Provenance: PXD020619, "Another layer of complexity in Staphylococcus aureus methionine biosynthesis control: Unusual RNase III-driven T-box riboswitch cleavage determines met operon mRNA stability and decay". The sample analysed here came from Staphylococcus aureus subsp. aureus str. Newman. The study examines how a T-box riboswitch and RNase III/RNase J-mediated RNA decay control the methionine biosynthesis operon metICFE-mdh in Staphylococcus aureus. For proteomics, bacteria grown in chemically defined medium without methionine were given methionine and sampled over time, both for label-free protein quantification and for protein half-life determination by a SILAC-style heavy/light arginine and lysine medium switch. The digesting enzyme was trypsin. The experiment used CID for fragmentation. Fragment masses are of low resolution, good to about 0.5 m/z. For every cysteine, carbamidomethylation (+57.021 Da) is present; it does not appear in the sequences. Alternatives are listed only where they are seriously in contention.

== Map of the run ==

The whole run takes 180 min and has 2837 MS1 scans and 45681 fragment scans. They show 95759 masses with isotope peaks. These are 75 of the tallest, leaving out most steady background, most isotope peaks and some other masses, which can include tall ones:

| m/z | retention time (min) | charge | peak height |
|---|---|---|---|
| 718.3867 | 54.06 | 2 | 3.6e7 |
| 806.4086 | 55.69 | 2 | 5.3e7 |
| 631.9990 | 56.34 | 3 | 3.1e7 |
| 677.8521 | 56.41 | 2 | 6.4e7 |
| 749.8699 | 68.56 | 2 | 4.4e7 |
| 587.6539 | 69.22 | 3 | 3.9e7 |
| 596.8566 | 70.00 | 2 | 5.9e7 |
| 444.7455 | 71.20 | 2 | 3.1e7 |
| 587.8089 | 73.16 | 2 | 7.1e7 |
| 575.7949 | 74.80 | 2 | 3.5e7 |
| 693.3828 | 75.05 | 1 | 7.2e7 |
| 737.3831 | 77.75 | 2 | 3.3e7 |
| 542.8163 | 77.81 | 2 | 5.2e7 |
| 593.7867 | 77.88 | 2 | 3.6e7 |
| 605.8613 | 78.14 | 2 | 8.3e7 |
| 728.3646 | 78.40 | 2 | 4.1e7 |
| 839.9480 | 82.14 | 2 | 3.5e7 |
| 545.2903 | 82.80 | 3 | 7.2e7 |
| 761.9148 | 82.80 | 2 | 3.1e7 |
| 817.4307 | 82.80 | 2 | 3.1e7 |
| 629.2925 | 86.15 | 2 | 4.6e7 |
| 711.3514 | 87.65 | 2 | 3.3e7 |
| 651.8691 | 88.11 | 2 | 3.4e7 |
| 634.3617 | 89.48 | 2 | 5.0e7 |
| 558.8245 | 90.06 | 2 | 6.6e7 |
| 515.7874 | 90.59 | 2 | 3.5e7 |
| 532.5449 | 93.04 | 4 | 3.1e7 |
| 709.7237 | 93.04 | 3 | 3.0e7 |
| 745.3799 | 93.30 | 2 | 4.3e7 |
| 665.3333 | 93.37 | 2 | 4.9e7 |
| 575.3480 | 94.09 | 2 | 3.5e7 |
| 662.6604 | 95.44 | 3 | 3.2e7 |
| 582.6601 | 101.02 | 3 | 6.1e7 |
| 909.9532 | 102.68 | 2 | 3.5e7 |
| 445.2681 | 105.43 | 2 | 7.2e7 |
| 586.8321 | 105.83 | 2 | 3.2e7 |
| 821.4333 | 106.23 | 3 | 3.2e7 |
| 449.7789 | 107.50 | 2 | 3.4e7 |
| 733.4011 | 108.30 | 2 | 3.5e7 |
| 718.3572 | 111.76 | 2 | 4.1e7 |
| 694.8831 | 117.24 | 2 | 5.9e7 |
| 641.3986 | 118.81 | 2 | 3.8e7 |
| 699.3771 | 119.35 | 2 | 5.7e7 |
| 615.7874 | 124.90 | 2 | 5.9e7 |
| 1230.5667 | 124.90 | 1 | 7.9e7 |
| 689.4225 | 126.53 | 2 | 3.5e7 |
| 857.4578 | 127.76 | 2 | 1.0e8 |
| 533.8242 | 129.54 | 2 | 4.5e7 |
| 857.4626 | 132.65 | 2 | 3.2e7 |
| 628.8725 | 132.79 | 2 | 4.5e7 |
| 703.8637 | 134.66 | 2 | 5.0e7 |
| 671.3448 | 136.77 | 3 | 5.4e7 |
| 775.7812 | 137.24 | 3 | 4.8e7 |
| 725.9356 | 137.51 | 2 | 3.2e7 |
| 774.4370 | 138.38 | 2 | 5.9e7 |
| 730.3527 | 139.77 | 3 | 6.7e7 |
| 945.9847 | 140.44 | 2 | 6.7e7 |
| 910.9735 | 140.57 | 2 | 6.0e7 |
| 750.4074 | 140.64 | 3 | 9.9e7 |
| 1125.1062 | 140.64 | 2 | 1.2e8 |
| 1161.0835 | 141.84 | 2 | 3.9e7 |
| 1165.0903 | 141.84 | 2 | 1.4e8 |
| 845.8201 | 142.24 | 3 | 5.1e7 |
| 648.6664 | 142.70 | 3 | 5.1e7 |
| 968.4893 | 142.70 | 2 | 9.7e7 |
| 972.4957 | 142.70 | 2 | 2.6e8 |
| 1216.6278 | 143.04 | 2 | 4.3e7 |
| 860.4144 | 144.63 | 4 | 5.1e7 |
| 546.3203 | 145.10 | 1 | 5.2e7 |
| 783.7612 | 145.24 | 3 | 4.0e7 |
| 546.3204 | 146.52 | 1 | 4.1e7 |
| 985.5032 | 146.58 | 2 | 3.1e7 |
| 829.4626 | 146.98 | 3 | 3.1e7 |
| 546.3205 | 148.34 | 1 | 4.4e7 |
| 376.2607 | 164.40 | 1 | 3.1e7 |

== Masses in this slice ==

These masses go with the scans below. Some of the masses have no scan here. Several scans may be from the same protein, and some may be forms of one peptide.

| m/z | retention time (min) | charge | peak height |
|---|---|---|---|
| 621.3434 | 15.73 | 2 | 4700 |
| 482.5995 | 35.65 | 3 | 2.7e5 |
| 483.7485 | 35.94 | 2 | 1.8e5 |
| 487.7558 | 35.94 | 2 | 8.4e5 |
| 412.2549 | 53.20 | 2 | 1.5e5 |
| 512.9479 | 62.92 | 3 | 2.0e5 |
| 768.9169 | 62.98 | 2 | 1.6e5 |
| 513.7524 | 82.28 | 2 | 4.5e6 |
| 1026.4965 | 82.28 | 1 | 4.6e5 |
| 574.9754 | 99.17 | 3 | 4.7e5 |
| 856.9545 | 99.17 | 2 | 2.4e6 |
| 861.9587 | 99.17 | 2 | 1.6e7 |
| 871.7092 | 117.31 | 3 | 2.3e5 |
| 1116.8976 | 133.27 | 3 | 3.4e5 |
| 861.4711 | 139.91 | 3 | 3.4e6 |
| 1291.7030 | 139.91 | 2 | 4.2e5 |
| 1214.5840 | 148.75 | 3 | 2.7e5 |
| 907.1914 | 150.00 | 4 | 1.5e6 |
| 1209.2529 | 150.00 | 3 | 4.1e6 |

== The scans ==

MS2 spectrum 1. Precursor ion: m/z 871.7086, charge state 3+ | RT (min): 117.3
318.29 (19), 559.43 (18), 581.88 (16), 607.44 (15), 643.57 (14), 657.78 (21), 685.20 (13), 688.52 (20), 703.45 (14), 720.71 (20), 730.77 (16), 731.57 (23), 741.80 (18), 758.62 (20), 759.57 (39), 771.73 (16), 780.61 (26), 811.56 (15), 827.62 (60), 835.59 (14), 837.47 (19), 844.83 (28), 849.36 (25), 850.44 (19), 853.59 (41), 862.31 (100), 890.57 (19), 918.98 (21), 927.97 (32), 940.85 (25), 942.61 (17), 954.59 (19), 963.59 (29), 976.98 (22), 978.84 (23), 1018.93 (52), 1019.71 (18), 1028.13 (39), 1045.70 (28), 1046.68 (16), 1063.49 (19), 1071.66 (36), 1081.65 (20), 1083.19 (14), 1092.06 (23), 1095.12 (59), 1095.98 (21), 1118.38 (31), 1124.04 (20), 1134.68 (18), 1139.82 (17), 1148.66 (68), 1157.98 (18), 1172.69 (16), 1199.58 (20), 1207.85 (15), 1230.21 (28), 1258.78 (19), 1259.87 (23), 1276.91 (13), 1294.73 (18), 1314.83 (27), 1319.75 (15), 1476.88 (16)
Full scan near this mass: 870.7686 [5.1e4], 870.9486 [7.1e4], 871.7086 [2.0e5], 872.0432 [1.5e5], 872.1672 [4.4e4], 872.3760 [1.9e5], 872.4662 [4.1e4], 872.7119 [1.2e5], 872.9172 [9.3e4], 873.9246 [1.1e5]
Assignment: HQQGQTDFETFCDEMAEAGIYK(+8.01) (99%)
Explained peaks: y2 (318.29) | y5 (559.43) | y6 (688.52) | y7 (759.57) | y8 (890.57) | y10 (1134.68) | y11 (1294.73) | y13++ (771.73) | b8 (942.61) | b9 (1071.66) | b10 (1172.69) | b11 (1319.75) | b14++ (862.31) | b15++ (927.97) | b16++ (963.59) | b17++ (1028.13) | b18++ (1063.49) | b19++ (1092.06) | b20++ (1148.66) | b14-H2O++ (853.59) | b15-H2O++ (918.98) | b16-H2O++ (954.59) | b17-H2O++ (1018.93)

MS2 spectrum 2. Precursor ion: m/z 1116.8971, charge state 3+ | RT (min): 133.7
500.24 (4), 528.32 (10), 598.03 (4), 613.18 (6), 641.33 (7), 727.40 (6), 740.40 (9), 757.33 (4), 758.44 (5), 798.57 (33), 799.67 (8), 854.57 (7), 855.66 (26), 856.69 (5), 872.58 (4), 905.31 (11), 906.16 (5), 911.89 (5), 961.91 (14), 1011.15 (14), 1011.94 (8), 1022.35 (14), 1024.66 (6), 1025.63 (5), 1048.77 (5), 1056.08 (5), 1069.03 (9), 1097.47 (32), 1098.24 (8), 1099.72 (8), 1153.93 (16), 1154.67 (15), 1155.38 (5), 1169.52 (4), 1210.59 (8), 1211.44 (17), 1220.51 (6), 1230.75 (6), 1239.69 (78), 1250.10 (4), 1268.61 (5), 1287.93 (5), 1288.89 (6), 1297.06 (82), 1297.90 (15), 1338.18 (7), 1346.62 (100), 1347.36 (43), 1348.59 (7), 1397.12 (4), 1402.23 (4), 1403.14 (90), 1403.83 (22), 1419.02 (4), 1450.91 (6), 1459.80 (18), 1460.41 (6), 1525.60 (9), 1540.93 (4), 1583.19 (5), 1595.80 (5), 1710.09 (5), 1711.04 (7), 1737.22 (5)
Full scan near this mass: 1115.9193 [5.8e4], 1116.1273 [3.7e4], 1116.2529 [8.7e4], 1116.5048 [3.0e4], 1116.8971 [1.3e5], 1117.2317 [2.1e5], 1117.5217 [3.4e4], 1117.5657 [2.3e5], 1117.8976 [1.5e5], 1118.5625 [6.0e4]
Assignment: QGDMIIVDGLNGDVIVNPTEDELIAYQDK(+8.01)R(+10.01) (99%)
Explained peaks: y5 (727.40) | y10 (1268.61) | y13 (1595.80) | y14++ (855.66) | y15++ (905.31) | y16++ (961.91) | y17++ (1011.15) | y18++ (1069.03) | y19++ (1097.47) | y23++ (1297.06) | y24++ (1346.62) | y25++ (1403.14) | b7 (757.33) | b8 (872.58) | b15 (1540.93) | b5-NH3 (528.32) | b7-NH3 (740.40) | y6 or y13++ (798.57) | y21++ or b23-H2O++ (1210.59)

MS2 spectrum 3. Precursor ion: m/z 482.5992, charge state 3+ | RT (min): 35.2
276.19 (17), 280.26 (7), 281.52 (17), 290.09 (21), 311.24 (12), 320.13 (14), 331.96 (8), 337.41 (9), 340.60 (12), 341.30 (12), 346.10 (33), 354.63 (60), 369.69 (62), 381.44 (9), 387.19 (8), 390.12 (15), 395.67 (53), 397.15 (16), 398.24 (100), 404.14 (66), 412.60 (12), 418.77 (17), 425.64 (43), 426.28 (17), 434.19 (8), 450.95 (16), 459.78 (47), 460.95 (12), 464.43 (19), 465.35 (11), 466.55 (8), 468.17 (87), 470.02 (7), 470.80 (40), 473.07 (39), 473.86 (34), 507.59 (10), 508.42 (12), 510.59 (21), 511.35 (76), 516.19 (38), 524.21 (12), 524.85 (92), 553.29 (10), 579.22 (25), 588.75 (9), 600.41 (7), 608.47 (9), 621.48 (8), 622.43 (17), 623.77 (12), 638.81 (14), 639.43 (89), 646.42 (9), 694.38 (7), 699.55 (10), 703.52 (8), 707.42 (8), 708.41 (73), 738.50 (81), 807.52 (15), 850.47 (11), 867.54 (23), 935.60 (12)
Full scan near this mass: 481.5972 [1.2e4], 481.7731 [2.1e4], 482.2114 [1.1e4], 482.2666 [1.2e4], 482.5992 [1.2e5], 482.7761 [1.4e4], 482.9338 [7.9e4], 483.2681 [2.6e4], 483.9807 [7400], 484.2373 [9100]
Assignment: IR(+10.01)NNAEVQLGADK(+8.01) (99%)
Explained peaks: y3 (341.30) | y4 (398.24) | y5 (511.35) | y6 (639.43) | y7 (738.50) | y7++ (369.69) | y8 (867.54) | y8++ (434.19) | y9++ (470.02) | b2 (280.26) | b4 (508.42) | b6 (708.41) | b6++ (354.63) | b7 (807.52) | b7++ (404.14) | b8 (935.60) | b8++ (468.17) | b9++ (524.85) | b10++ (553.29) | b12++ (646.42) | y6-H2O (621.48) | y8-NH3 (850.47)

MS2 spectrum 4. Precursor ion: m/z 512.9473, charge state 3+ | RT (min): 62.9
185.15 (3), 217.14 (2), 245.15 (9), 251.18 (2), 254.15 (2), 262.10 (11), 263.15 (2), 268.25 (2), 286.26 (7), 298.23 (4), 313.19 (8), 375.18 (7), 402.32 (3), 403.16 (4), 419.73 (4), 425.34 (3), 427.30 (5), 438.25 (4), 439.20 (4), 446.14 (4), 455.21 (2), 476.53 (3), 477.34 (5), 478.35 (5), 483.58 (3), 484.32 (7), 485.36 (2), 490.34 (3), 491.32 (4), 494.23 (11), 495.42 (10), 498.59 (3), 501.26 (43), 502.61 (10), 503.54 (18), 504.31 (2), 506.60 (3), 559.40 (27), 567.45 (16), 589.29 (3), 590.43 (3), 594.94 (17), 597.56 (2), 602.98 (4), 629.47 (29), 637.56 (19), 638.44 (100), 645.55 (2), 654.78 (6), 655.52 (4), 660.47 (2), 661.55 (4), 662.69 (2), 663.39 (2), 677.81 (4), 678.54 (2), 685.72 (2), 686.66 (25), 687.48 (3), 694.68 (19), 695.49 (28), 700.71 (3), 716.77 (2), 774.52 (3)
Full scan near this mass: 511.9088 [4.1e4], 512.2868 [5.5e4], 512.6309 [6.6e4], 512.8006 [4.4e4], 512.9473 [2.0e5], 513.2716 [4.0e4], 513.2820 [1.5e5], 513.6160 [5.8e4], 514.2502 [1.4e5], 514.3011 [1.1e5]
Assignment: FNSAIEASKVELTK (99%)
Explained peaks: y4 (490.34) | y9++ (502.61) | y10++ (559.40) | y11++ (594.94) | y12++ (638.44) | y13++ (695.49) | b2 (262.10) | y12-H2O++ (629.47) | b2-NH3 (245.15) | y9-NH3++ or y9-H2O++ (494.23)

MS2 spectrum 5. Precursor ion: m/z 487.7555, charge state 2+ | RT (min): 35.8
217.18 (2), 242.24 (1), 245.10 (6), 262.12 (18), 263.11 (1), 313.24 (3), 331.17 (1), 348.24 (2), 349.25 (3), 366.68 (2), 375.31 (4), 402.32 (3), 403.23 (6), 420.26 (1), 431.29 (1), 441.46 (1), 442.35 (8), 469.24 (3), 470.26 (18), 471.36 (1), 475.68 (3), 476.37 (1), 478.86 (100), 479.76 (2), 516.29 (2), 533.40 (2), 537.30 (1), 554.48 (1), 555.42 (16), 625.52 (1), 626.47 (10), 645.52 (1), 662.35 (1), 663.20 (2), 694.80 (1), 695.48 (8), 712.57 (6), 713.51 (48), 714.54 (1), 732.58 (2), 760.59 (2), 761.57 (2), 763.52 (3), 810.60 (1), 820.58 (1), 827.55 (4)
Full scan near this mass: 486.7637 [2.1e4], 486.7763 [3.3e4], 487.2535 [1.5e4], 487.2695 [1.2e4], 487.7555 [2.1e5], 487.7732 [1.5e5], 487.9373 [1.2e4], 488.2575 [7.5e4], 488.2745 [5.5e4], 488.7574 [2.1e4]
Assignment: FNSAIEASK(+8.01) (99%)
Explained peaks: y3 (313.24) | y4 (442.35) | y5 (555.42) | y6 (626.47) | y7 (713.51) | y8 (827.55) | b2 (262.12) | b3 (349.25) | y7-H2O (695.48) | y7-H2O++ (348.24) | b2-NH3 (245.10) | b4-H2O (402.32) | b4-NH3 (403.23) | prec-H2O++ (478.86) | y7 M+1 (714.54)

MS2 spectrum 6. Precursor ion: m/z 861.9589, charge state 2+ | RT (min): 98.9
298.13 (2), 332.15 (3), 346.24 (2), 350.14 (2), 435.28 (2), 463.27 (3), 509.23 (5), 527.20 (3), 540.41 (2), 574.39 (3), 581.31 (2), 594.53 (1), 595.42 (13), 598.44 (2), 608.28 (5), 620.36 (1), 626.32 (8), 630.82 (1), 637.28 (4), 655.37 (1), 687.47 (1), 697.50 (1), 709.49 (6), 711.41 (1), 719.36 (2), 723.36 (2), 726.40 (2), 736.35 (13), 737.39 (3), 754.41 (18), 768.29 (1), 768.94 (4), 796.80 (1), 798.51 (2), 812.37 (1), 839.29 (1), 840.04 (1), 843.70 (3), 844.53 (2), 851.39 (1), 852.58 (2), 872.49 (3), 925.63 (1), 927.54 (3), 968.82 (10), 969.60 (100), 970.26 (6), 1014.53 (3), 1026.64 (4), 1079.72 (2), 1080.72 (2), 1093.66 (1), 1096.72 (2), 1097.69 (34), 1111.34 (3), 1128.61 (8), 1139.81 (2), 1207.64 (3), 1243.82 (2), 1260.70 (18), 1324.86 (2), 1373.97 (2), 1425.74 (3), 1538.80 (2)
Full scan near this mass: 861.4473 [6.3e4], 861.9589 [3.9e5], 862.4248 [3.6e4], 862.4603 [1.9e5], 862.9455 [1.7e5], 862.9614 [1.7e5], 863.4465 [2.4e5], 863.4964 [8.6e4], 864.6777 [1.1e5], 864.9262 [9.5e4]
Assignment: VSYLYQPYNPSILR(+10.01) (99%)
Explained peaks: y5 (595.42) | y6 (709.49) | y7 (872.49) | y8 (969.60) | y9 (1097.69) | y10 (1260.70) | y12++ (768.94) | b4 (463.27) | b5 (626.32) | b6 (754.41) | b8 (1014.53) | b9 (1128.61) | b12 (1425.74) | b13 (1538.80) | y9-NH3 (1080.72) | y9-H2O++ (540.41) | b3-H2O (332.15) | b5-H2O (608.28) | b6-H2O (736.35) | b10-H2O (1207.64) | a5 (598.44)

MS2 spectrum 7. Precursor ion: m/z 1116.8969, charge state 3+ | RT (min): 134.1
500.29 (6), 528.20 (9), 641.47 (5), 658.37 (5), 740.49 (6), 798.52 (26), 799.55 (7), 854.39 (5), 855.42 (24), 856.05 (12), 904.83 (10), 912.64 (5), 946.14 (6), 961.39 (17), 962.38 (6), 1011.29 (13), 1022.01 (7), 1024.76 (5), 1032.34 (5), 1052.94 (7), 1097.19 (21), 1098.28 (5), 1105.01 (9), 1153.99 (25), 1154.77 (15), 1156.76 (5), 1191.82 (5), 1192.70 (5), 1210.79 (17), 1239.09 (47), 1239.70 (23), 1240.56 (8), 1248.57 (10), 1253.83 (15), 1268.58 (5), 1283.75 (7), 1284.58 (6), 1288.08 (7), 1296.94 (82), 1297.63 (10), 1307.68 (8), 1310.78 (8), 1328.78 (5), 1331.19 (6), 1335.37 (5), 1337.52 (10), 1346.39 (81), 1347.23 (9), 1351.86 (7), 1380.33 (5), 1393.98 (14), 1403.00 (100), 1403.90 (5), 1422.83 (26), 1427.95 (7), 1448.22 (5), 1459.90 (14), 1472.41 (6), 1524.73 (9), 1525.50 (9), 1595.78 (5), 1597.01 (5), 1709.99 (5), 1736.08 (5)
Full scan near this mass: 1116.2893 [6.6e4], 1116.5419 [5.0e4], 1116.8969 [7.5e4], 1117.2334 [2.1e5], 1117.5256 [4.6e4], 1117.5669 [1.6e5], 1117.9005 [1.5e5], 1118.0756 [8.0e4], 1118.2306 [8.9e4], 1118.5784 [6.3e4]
The same precursor as scan 2 and at about the same time. Recurring here: scan 2's y10, y13, y15++, y17++, y19++, y23++, y24++ and y25++.
Assignment: QGDMIIVDGLNGDVIVNPTEDELIAYQDK(+8.01)R(+10.01) (99%)
Explained peaks: y6 (798.52) | y10 (1268.58) | y13 (1595.78) | y14 (1709.99) | y15++ (904.83) | y16++ (961.39) | y17++ (1011.29) | y19++ (1097.19) | y22++ (1239.09) | y23++ (1296.94) | y24++ (1346.39) | y25++ (1403.00) | y27++ (1524.73) | b6 (658.37) | b11 (1156.76) | b13 (1328.78) | b5-NH3 (528.20) | b7-NH3 (740.49) | b8-H2O (854.39) | b27-H2O++ (1448.22) | b8-NH3 or y14++ (855.42) | y20++ or b22-H2O++ (1153.99) | y21++ or b23-H2O++ (1210.79) | y24-H2O++ or y24-NH3++ (1337.52) | y6 M+1 (799.55)

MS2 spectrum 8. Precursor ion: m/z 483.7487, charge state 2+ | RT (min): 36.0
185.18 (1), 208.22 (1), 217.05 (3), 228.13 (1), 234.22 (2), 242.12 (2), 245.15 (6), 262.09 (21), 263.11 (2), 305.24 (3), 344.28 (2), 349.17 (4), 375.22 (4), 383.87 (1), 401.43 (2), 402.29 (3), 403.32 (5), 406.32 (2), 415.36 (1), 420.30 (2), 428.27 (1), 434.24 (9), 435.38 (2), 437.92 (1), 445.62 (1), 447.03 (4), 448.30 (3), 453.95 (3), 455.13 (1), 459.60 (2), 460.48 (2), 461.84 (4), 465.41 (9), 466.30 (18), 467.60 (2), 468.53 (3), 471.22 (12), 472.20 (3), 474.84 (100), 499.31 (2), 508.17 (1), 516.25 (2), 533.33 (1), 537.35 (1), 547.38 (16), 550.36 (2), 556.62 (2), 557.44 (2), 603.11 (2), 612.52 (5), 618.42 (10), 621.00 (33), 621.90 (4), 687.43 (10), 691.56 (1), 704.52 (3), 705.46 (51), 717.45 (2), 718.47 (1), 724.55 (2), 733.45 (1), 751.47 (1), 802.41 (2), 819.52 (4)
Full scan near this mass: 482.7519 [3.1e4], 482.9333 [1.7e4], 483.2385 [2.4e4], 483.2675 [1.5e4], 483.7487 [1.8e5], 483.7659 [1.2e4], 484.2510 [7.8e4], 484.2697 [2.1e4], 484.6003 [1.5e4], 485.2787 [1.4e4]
Against scan 5, the neutral mass is about 8.01 Da lighter. Shared peaks include that scan's b2 and b3. Moved by the same mass: scan 5's y3 to 305.24, y4 to 434.24, y5 to 547.38, y6 to 618.42, y7 to 705.46.
Assignment: FNSAIEASK (99%)
Explained peaks: y3 (305.24) | y4 (434.24) | y5 (547.38) | y6 (618.42) | y7 (705.46) | y8 (819.52) | b2 (262.09) | b3 (349.17) | y7-H2O (687.43) | b2-NH3 (245.15) | b4-H2O (402.29) | b4-NH3 (403.32) | prec-H2O++ (474.84) | y4 M+1 (435.38)

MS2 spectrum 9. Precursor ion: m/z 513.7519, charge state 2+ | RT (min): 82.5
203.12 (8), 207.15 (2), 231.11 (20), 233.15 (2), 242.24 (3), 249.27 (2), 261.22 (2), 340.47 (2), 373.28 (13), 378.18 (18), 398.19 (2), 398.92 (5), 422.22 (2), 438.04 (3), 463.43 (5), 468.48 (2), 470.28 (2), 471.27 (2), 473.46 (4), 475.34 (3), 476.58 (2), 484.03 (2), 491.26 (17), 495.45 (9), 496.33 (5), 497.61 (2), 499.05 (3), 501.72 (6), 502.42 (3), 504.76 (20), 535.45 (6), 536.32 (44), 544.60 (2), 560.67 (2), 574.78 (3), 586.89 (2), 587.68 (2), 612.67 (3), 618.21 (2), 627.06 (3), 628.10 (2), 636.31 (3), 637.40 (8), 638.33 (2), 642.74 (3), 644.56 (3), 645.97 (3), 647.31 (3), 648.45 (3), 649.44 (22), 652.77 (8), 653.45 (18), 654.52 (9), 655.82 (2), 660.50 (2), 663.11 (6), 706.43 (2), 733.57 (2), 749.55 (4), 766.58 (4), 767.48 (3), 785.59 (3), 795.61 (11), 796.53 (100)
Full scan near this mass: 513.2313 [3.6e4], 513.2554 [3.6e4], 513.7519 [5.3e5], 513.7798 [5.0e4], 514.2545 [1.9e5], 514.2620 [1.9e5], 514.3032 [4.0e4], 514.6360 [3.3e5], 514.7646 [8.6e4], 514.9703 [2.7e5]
Assignment: TEFLYMGR(+10.01) (99%)
Explained peaks: y2 (242.24) | y3 (373.28) | y4 (536.32) | y5 (649.44) | y6 (796.53) | b2 (231.11) | b3 (378.18) | b4 (491.26) | b5-H2O (636.31) | a2 (203.12) | prec-H2O++ (504.76)

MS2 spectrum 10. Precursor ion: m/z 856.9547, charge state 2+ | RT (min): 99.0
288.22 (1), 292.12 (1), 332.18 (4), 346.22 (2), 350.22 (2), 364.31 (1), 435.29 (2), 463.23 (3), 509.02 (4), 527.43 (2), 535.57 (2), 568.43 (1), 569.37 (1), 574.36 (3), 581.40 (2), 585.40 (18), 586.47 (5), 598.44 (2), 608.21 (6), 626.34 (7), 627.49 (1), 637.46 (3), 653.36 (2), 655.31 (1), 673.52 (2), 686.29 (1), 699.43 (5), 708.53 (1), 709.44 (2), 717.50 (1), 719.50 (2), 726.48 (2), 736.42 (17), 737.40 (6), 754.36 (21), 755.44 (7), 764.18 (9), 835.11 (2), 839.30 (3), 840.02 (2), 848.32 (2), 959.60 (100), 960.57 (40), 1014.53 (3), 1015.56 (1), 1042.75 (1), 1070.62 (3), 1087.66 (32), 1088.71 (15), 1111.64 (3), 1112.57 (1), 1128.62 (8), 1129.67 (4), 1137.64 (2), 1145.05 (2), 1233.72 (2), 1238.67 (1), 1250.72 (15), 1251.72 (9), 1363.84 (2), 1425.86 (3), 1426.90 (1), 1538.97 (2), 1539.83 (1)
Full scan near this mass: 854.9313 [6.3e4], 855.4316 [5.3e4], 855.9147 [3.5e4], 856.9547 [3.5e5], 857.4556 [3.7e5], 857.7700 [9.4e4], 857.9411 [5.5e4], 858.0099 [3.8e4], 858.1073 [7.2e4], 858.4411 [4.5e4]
Against scan 6, this peptide measures about 10.01 Da lighter. Recurring here: scan 6's b4, b5, b6, b8, b9 and b12. Moved by the same mass: scan 6's y5 to 585.40, y6 to 699.43, y8 to 959.60, y9 to 1087.66, y10 to 1250.72.
Assignment: VSYLYQPYNPSILR (99%)
Explained peaks: y2 (288.22) | y5 (585.40) | y6 (699.43) | y8 (959.60) | y9 (1087.66) | y10 (1250.72) | y12++ (764.18) | b4 (463.23) | b5 (626.34) | b6 (754.36) | b8 (1014.53) | b9 (1128.62) | b12 (1425.86) | y9-NH3 (1070.62) | b3-H2O (332.18) | b5-H2O (608.21) | b6-H2O (736.42) | b9-NH3 (1111.64) | a5 (598.44) | a6 (726.48) | y5 M+1 (586.47) | b5 M+1 (627.49) | b6 M+1 (755.44) | y8 M+1 (960.57) | b8 M+1 (1015.56) | y9 M+1 (1088.71) | b9-NH3 M+1 (1112.57) | b9 M+1 (1129.67) | y10 M+1 (1251.72) | b12 M+1 (1426.90)

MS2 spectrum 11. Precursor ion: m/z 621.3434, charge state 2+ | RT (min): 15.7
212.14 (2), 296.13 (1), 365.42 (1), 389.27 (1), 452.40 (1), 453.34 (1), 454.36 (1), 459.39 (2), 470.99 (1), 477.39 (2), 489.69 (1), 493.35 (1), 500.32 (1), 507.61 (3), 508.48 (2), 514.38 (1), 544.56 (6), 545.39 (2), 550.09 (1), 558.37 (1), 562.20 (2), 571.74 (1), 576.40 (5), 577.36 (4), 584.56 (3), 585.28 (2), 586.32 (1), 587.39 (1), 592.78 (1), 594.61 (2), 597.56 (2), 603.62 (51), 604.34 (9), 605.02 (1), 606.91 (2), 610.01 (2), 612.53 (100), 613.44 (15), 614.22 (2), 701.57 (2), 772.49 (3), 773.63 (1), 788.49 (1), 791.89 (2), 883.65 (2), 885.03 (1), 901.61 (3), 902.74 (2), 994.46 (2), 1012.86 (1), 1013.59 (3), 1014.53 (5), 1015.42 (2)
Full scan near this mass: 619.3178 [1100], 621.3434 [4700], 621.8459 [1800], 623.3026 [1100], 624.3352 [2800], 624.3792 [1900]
Assignment: QVIEASHK(+8.01)EGK(+8.01) (99%)
Explained peaks: y4 (477.39) | y7 (772.49) | y9 (1014.53) | b10++ (544.56) | y4-H2O (459.39) | b9-NH3 (1013.59) | prec-H2O++ (612.53) | y7 M+1 (773.63) | y9 M+1 (1015.42)

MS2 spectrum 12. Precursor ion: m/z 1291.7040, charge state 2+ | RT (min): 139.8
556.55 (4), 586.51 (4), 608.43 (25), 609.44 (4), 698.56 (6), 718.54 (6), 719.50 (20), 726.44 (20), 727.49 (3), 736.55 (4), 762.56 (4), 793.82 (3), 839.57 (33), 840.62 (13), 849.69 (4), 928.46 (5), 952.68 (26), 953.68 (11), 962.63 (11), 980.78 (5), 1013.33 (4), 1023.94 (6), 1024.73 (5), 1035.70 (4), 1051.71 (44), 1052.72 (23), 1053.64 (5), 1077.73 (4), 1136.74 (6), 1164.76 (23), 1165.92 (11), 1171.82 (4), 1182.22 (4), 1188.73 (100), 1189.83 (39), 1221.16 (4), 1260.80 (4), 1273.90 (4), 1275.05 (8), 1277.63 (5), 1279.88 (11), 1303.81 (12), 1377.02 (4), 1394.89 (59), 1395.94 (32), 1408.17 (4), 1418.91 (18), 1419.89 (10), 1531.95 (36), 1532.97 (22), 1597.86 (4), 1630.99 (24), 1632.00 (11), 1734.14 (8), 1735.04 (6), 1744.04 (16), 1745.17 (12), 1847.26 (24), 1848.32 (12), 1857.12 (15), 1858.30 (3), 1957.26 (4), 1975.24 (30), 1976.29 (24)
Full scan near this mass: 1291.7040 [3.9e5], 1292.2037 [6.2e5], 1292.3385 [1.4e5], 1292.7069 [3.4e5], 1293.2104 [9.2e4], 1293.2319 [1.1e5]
Assignment: AAIFDAHLLVLDDPELIQPIQDK(+8.01) (99%)
Explained peaks: y5 (608.43) | y6 (736.55) | y7 (849.69) | y8 (962.63) | y10 (1188.73) | y11 (1303.81) | y12 (1418.91) | y13 (1531.95) | y14 (1630.99) | y15 (1744.04) | y16 (1857.12) | b7 (726.44) | b8 (839.57) | b9 (952.68) | b10 (1051.71) | b11 (1164.76) | b12 (1279.88) | b13 (1394.89) | b16 (1734.14) | b17 (1847.26) | b18 (1975.24) | y6-H2O (718.54) | y6-NH3 (719.50) | y10-NH3 (1171.82) | b18-H2O (1957.26) | a7 (698.56) | a11 (1136.74) | y5 M+1 (609.44) | b7 M+1 (727.49) | b8 M+1 (840.62) | b9 M+1 (953.68) | b10 M+1 (1052.72) | b11 M+1 (1165.92) | y10 M+1 (1189.83) | b13 M+1 (1395.94) | y12 M+1 (1419.89) | y13 M+1 (1532.97) | y14 M+1 (1632.00) | b16 M+1 (1735.04) | y15 M+1 (1745.17) | b17 M+1 (1848.32) | y16 M+1 (1858.30) | b18 M+1 (1976.29)

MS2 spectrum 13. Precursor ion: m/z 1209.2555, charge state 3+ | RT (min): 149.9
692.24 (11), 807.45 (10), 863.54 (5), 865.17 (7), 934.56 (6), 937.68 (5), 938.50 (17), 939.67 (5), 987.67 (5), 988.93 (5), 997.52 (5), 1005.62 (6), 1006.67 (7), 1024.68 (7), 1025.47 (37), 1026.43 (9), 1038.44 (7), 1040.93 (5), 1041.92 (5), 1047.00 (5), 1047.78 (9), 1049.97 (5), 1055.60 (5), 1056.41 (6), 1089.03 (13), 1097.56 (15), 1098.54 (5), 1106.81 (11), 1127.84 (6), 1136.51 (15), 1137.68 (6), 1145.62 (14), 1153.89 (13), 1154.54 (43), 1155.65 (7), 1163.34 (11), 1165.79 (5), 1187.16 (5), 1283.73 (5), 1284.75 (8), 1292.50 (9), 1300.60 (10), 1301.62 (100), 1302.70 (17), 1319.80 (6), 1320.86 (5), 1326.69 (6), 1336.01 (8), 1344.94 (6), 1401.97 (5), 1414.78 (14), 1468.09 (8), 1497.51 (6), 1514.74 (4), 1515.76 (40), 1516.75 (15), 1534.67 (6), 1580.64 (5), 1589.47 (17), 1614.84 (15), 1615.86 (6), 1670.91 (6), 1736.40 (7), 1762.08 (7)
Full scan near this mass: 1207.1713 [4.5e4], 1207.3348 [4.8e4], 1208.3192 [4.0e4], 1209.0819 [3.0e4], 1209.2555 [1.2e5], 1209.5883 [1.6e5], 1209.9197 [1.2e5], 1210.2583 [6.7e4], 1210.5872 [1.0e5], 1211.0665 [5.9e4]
Assignment: IK(+8.01)NENANAATALTDVTTQFVTIFESMDNEYMK(+8.01) (99%)
Explained peaks: y6 (807.45) | y7 (938.50) | y8 (1025.47) | y9 (1154.54) | y10 (1301.62) | y11 (1414.78) | y12 (1515.76) | y13 (1614.84) | y19++ (1153.89) | b8 (863.54) | b9 (934.56) | b19++ (1006.67) | b22++ (1163.34) | b25++ (1344.94) | b29++ (1589.47) | b30++ (1670.91) | b31++ (1736.40) | y9-H2O (1136.51) | b21-H2O++ (1097.56) | b24-H2O++ (1292.50) | b25-H2O++ (1336.01) | b21++ or b11 (1106.81) | y7 M+1 (939.67) | y8 M+1 (1026.43) | y9-H2O M+1 (1137.68) | y9 M+1 (1155.65) | y10 M+1 (1302.70) | y12 M+1 (1516.75) | y13 M+1 (1615.86)

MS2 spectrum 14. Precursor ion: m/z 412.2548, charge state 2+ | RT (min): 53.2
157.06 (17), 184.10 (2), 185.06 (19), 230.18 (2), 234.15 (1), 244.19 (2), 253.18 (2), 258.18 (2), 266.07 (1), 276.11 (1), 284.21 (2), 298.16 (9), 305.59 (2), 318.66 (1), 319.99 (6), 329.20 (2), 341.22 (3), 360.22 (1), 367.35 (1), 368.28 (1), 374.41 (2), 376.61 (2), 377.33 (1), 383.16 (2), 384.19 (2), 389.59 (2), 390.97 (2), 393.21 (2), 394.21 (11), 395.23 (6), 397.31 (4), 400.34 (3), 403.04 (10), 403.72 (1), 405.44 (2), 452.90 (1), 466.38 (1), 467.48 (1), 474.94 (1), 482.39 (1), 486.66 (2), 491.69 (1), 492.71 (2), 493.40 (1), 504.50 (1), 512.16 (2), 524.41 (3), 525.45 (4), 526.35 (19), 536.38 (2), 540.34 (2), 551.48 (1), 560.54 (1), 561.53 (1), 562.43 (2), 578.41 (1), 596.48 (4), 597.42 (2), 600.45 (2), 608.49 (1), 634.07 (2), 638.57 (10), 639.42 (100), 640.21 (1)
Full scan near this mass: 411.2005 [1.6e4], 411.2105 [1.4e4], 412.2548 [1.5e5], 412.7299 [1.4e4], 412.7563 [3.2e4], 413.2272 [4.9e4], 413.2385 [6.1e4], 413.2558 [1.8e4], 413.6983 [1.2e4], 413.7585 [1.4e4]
Assignment: AILLEEK(+8.01) (95%)
Explained peaks: y2 (284.21) | y4 (526.35) | y5 (639.42) | b2 (185.06) | b3 (298.16) | a2 (157.06) | prec-H2O++ (403.04)

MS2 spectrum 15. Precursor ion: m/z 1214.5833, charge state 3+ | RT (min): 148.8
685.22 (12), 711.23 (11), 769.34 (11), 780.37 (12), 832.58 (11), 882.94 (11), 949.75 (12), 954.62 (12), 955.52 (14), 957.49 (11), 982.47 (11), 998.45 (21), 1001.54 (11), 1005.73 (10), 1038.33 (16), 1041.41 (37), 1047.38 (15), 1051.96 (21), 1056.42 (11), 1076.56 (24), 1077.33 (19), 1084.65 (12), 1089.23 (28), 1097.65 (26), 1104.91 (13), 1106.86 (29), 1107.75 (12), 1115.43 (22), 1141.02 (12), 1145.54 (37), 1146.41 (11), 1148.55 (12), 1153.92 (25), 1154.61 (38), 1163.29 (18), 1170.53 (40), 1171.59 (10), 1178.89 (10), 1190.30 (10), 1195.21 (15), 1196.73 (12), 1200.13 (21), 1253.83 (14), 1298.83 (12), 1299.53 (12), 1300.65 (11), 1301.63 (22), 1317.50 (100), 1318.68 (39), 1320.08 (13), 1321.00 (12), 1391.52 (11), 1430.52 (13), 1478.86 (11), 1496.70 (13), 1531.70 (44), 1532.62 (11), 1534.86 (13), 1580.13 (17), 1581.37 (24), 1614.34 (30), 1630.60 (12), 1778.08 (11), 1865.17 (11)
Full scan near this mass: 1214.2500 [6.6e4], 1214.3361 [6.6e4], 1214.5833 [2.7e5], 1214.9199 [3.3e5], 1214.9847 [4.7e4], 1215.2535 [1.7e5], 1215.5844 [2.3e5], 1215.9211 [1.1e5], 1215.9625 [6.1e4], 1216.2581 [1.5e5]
Relative to scan 13, this peptide measures about 15.98 Da heavier. The peaks in common include scan 13's b22++. Shifted by that mass: that scan's y8 to 1041.41, y9 to 1170.53, y10 to 1317.50, y11 to 1430.52, y12 to 1531.70.
Assignment: IK(+8.01)NENANAATALTDVTTQFVTIFESM(+15.99)DNEYMK(+8.01) (60%); or IK(+8.01)NENANAATALTDVTTQFVTIFESMDNEYM(+15.99)K(+8.01) (30%)
Same sequence; the site is what is uncertain.
Explained peaks for the leading candidate: y8 (1041.41) | y9 (1170.53) | y10 (1317.50) | y11 (1430.52) | y12 (1531.70) | b15 (1534.86) | b20++ (1056.42) | b21++ (1106.86) | b22++ (1163.29) | y10-H2O (1299.53) | b21-H2O++ (1097.65) | y9 M+1 (1171.59) | y10-H2O M+1 (1300.65) | y10 M+1 (1318.68) | y12 M+1 (1532.62)

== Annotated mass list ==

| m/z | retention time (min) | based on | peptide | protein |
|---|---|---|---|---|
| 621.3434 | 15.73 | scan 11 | QVIEASHK(+8.01)EGK(+8.01) | ptsI |
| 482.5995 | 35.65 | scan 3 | IR(+10.01)NNAEVQLGADK(+8.01) | ptsI |
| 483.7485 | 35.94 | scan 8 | FNSAIEASK | ptsI |
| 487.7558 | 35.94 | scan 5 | FNSAIEASK(+8.01) | ptsI |
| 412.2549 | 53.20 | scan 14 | AILLEEK(+8.01) | ptsI |
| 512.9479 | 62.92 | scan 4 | FNSAIEASKVELTK | ptsI |
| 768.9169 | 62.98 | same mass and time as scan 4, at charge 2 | FNSAIEASKVELTK | ptsI |
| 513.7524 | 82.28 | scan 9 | TEFLYMGR(+10.01) | ptsI |
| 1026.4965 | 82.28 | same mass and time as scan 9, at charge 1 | TEFLYMGR(+10.01) | ptsI |
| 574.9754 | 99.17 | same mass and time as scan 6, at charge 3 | VSYLYQPYNPSILR(+10.01) | ptsI |
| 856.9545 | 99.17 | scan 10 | VSYLYQPYNPSILR | ptsI |
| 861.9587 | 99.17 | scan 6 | VSYLYQPYNPSILR(+10.01) | ptsI |
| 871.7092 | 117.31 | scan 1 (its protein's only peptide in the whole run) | HQQGQTDFETFCDEMAEAGIYK(+8.01) | Uncharacterized protein (A0A0H3K672) (rests on one peptide) |
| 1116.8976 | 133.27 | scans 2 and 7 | QGDMIIVDGLNGDVIVNPTEDELIAYQDK(+8.01)R(+10.01) | ptsI |
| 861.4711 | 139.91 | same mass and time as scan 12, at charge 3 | AAIFDAHLLVLDDPELIQPIQDK(+8.01) | ptsI |
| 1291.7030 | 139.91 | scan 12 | AAIFDAHLLVLDDPELIQPIQDK(+8.01) | ptsI |
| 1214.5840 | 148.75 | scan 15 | IK(+8.01)NENANAATALTDVTTQFVTIFESM(+15.99)DNEYMK(+8.01) (site uncertain) | ptsI |
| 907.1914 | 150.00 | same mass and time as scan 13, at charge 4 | IK(+8.01)NENANAATALTDVTTQFVTIFESMDNEYMK(+8.01) | ptsI |
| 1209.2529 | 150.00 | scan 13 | IK(+8.01)NENANAATALTDVTTQFVTIFESMDNEYMK(+8.01) | ptsI |

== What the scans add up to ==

- Scans 2, 3, 4, 5, 6, 7, 8, 9, 10, 11, 12, 13, 14 and 15: 10 peptides of Phosphoenolpyruvate-protein phosphotransferase (ptsI, P51183). These scans cover residues 45-126, 216-245, 299-306, 406-412, 472-485 and 489-499 of its 572 residues.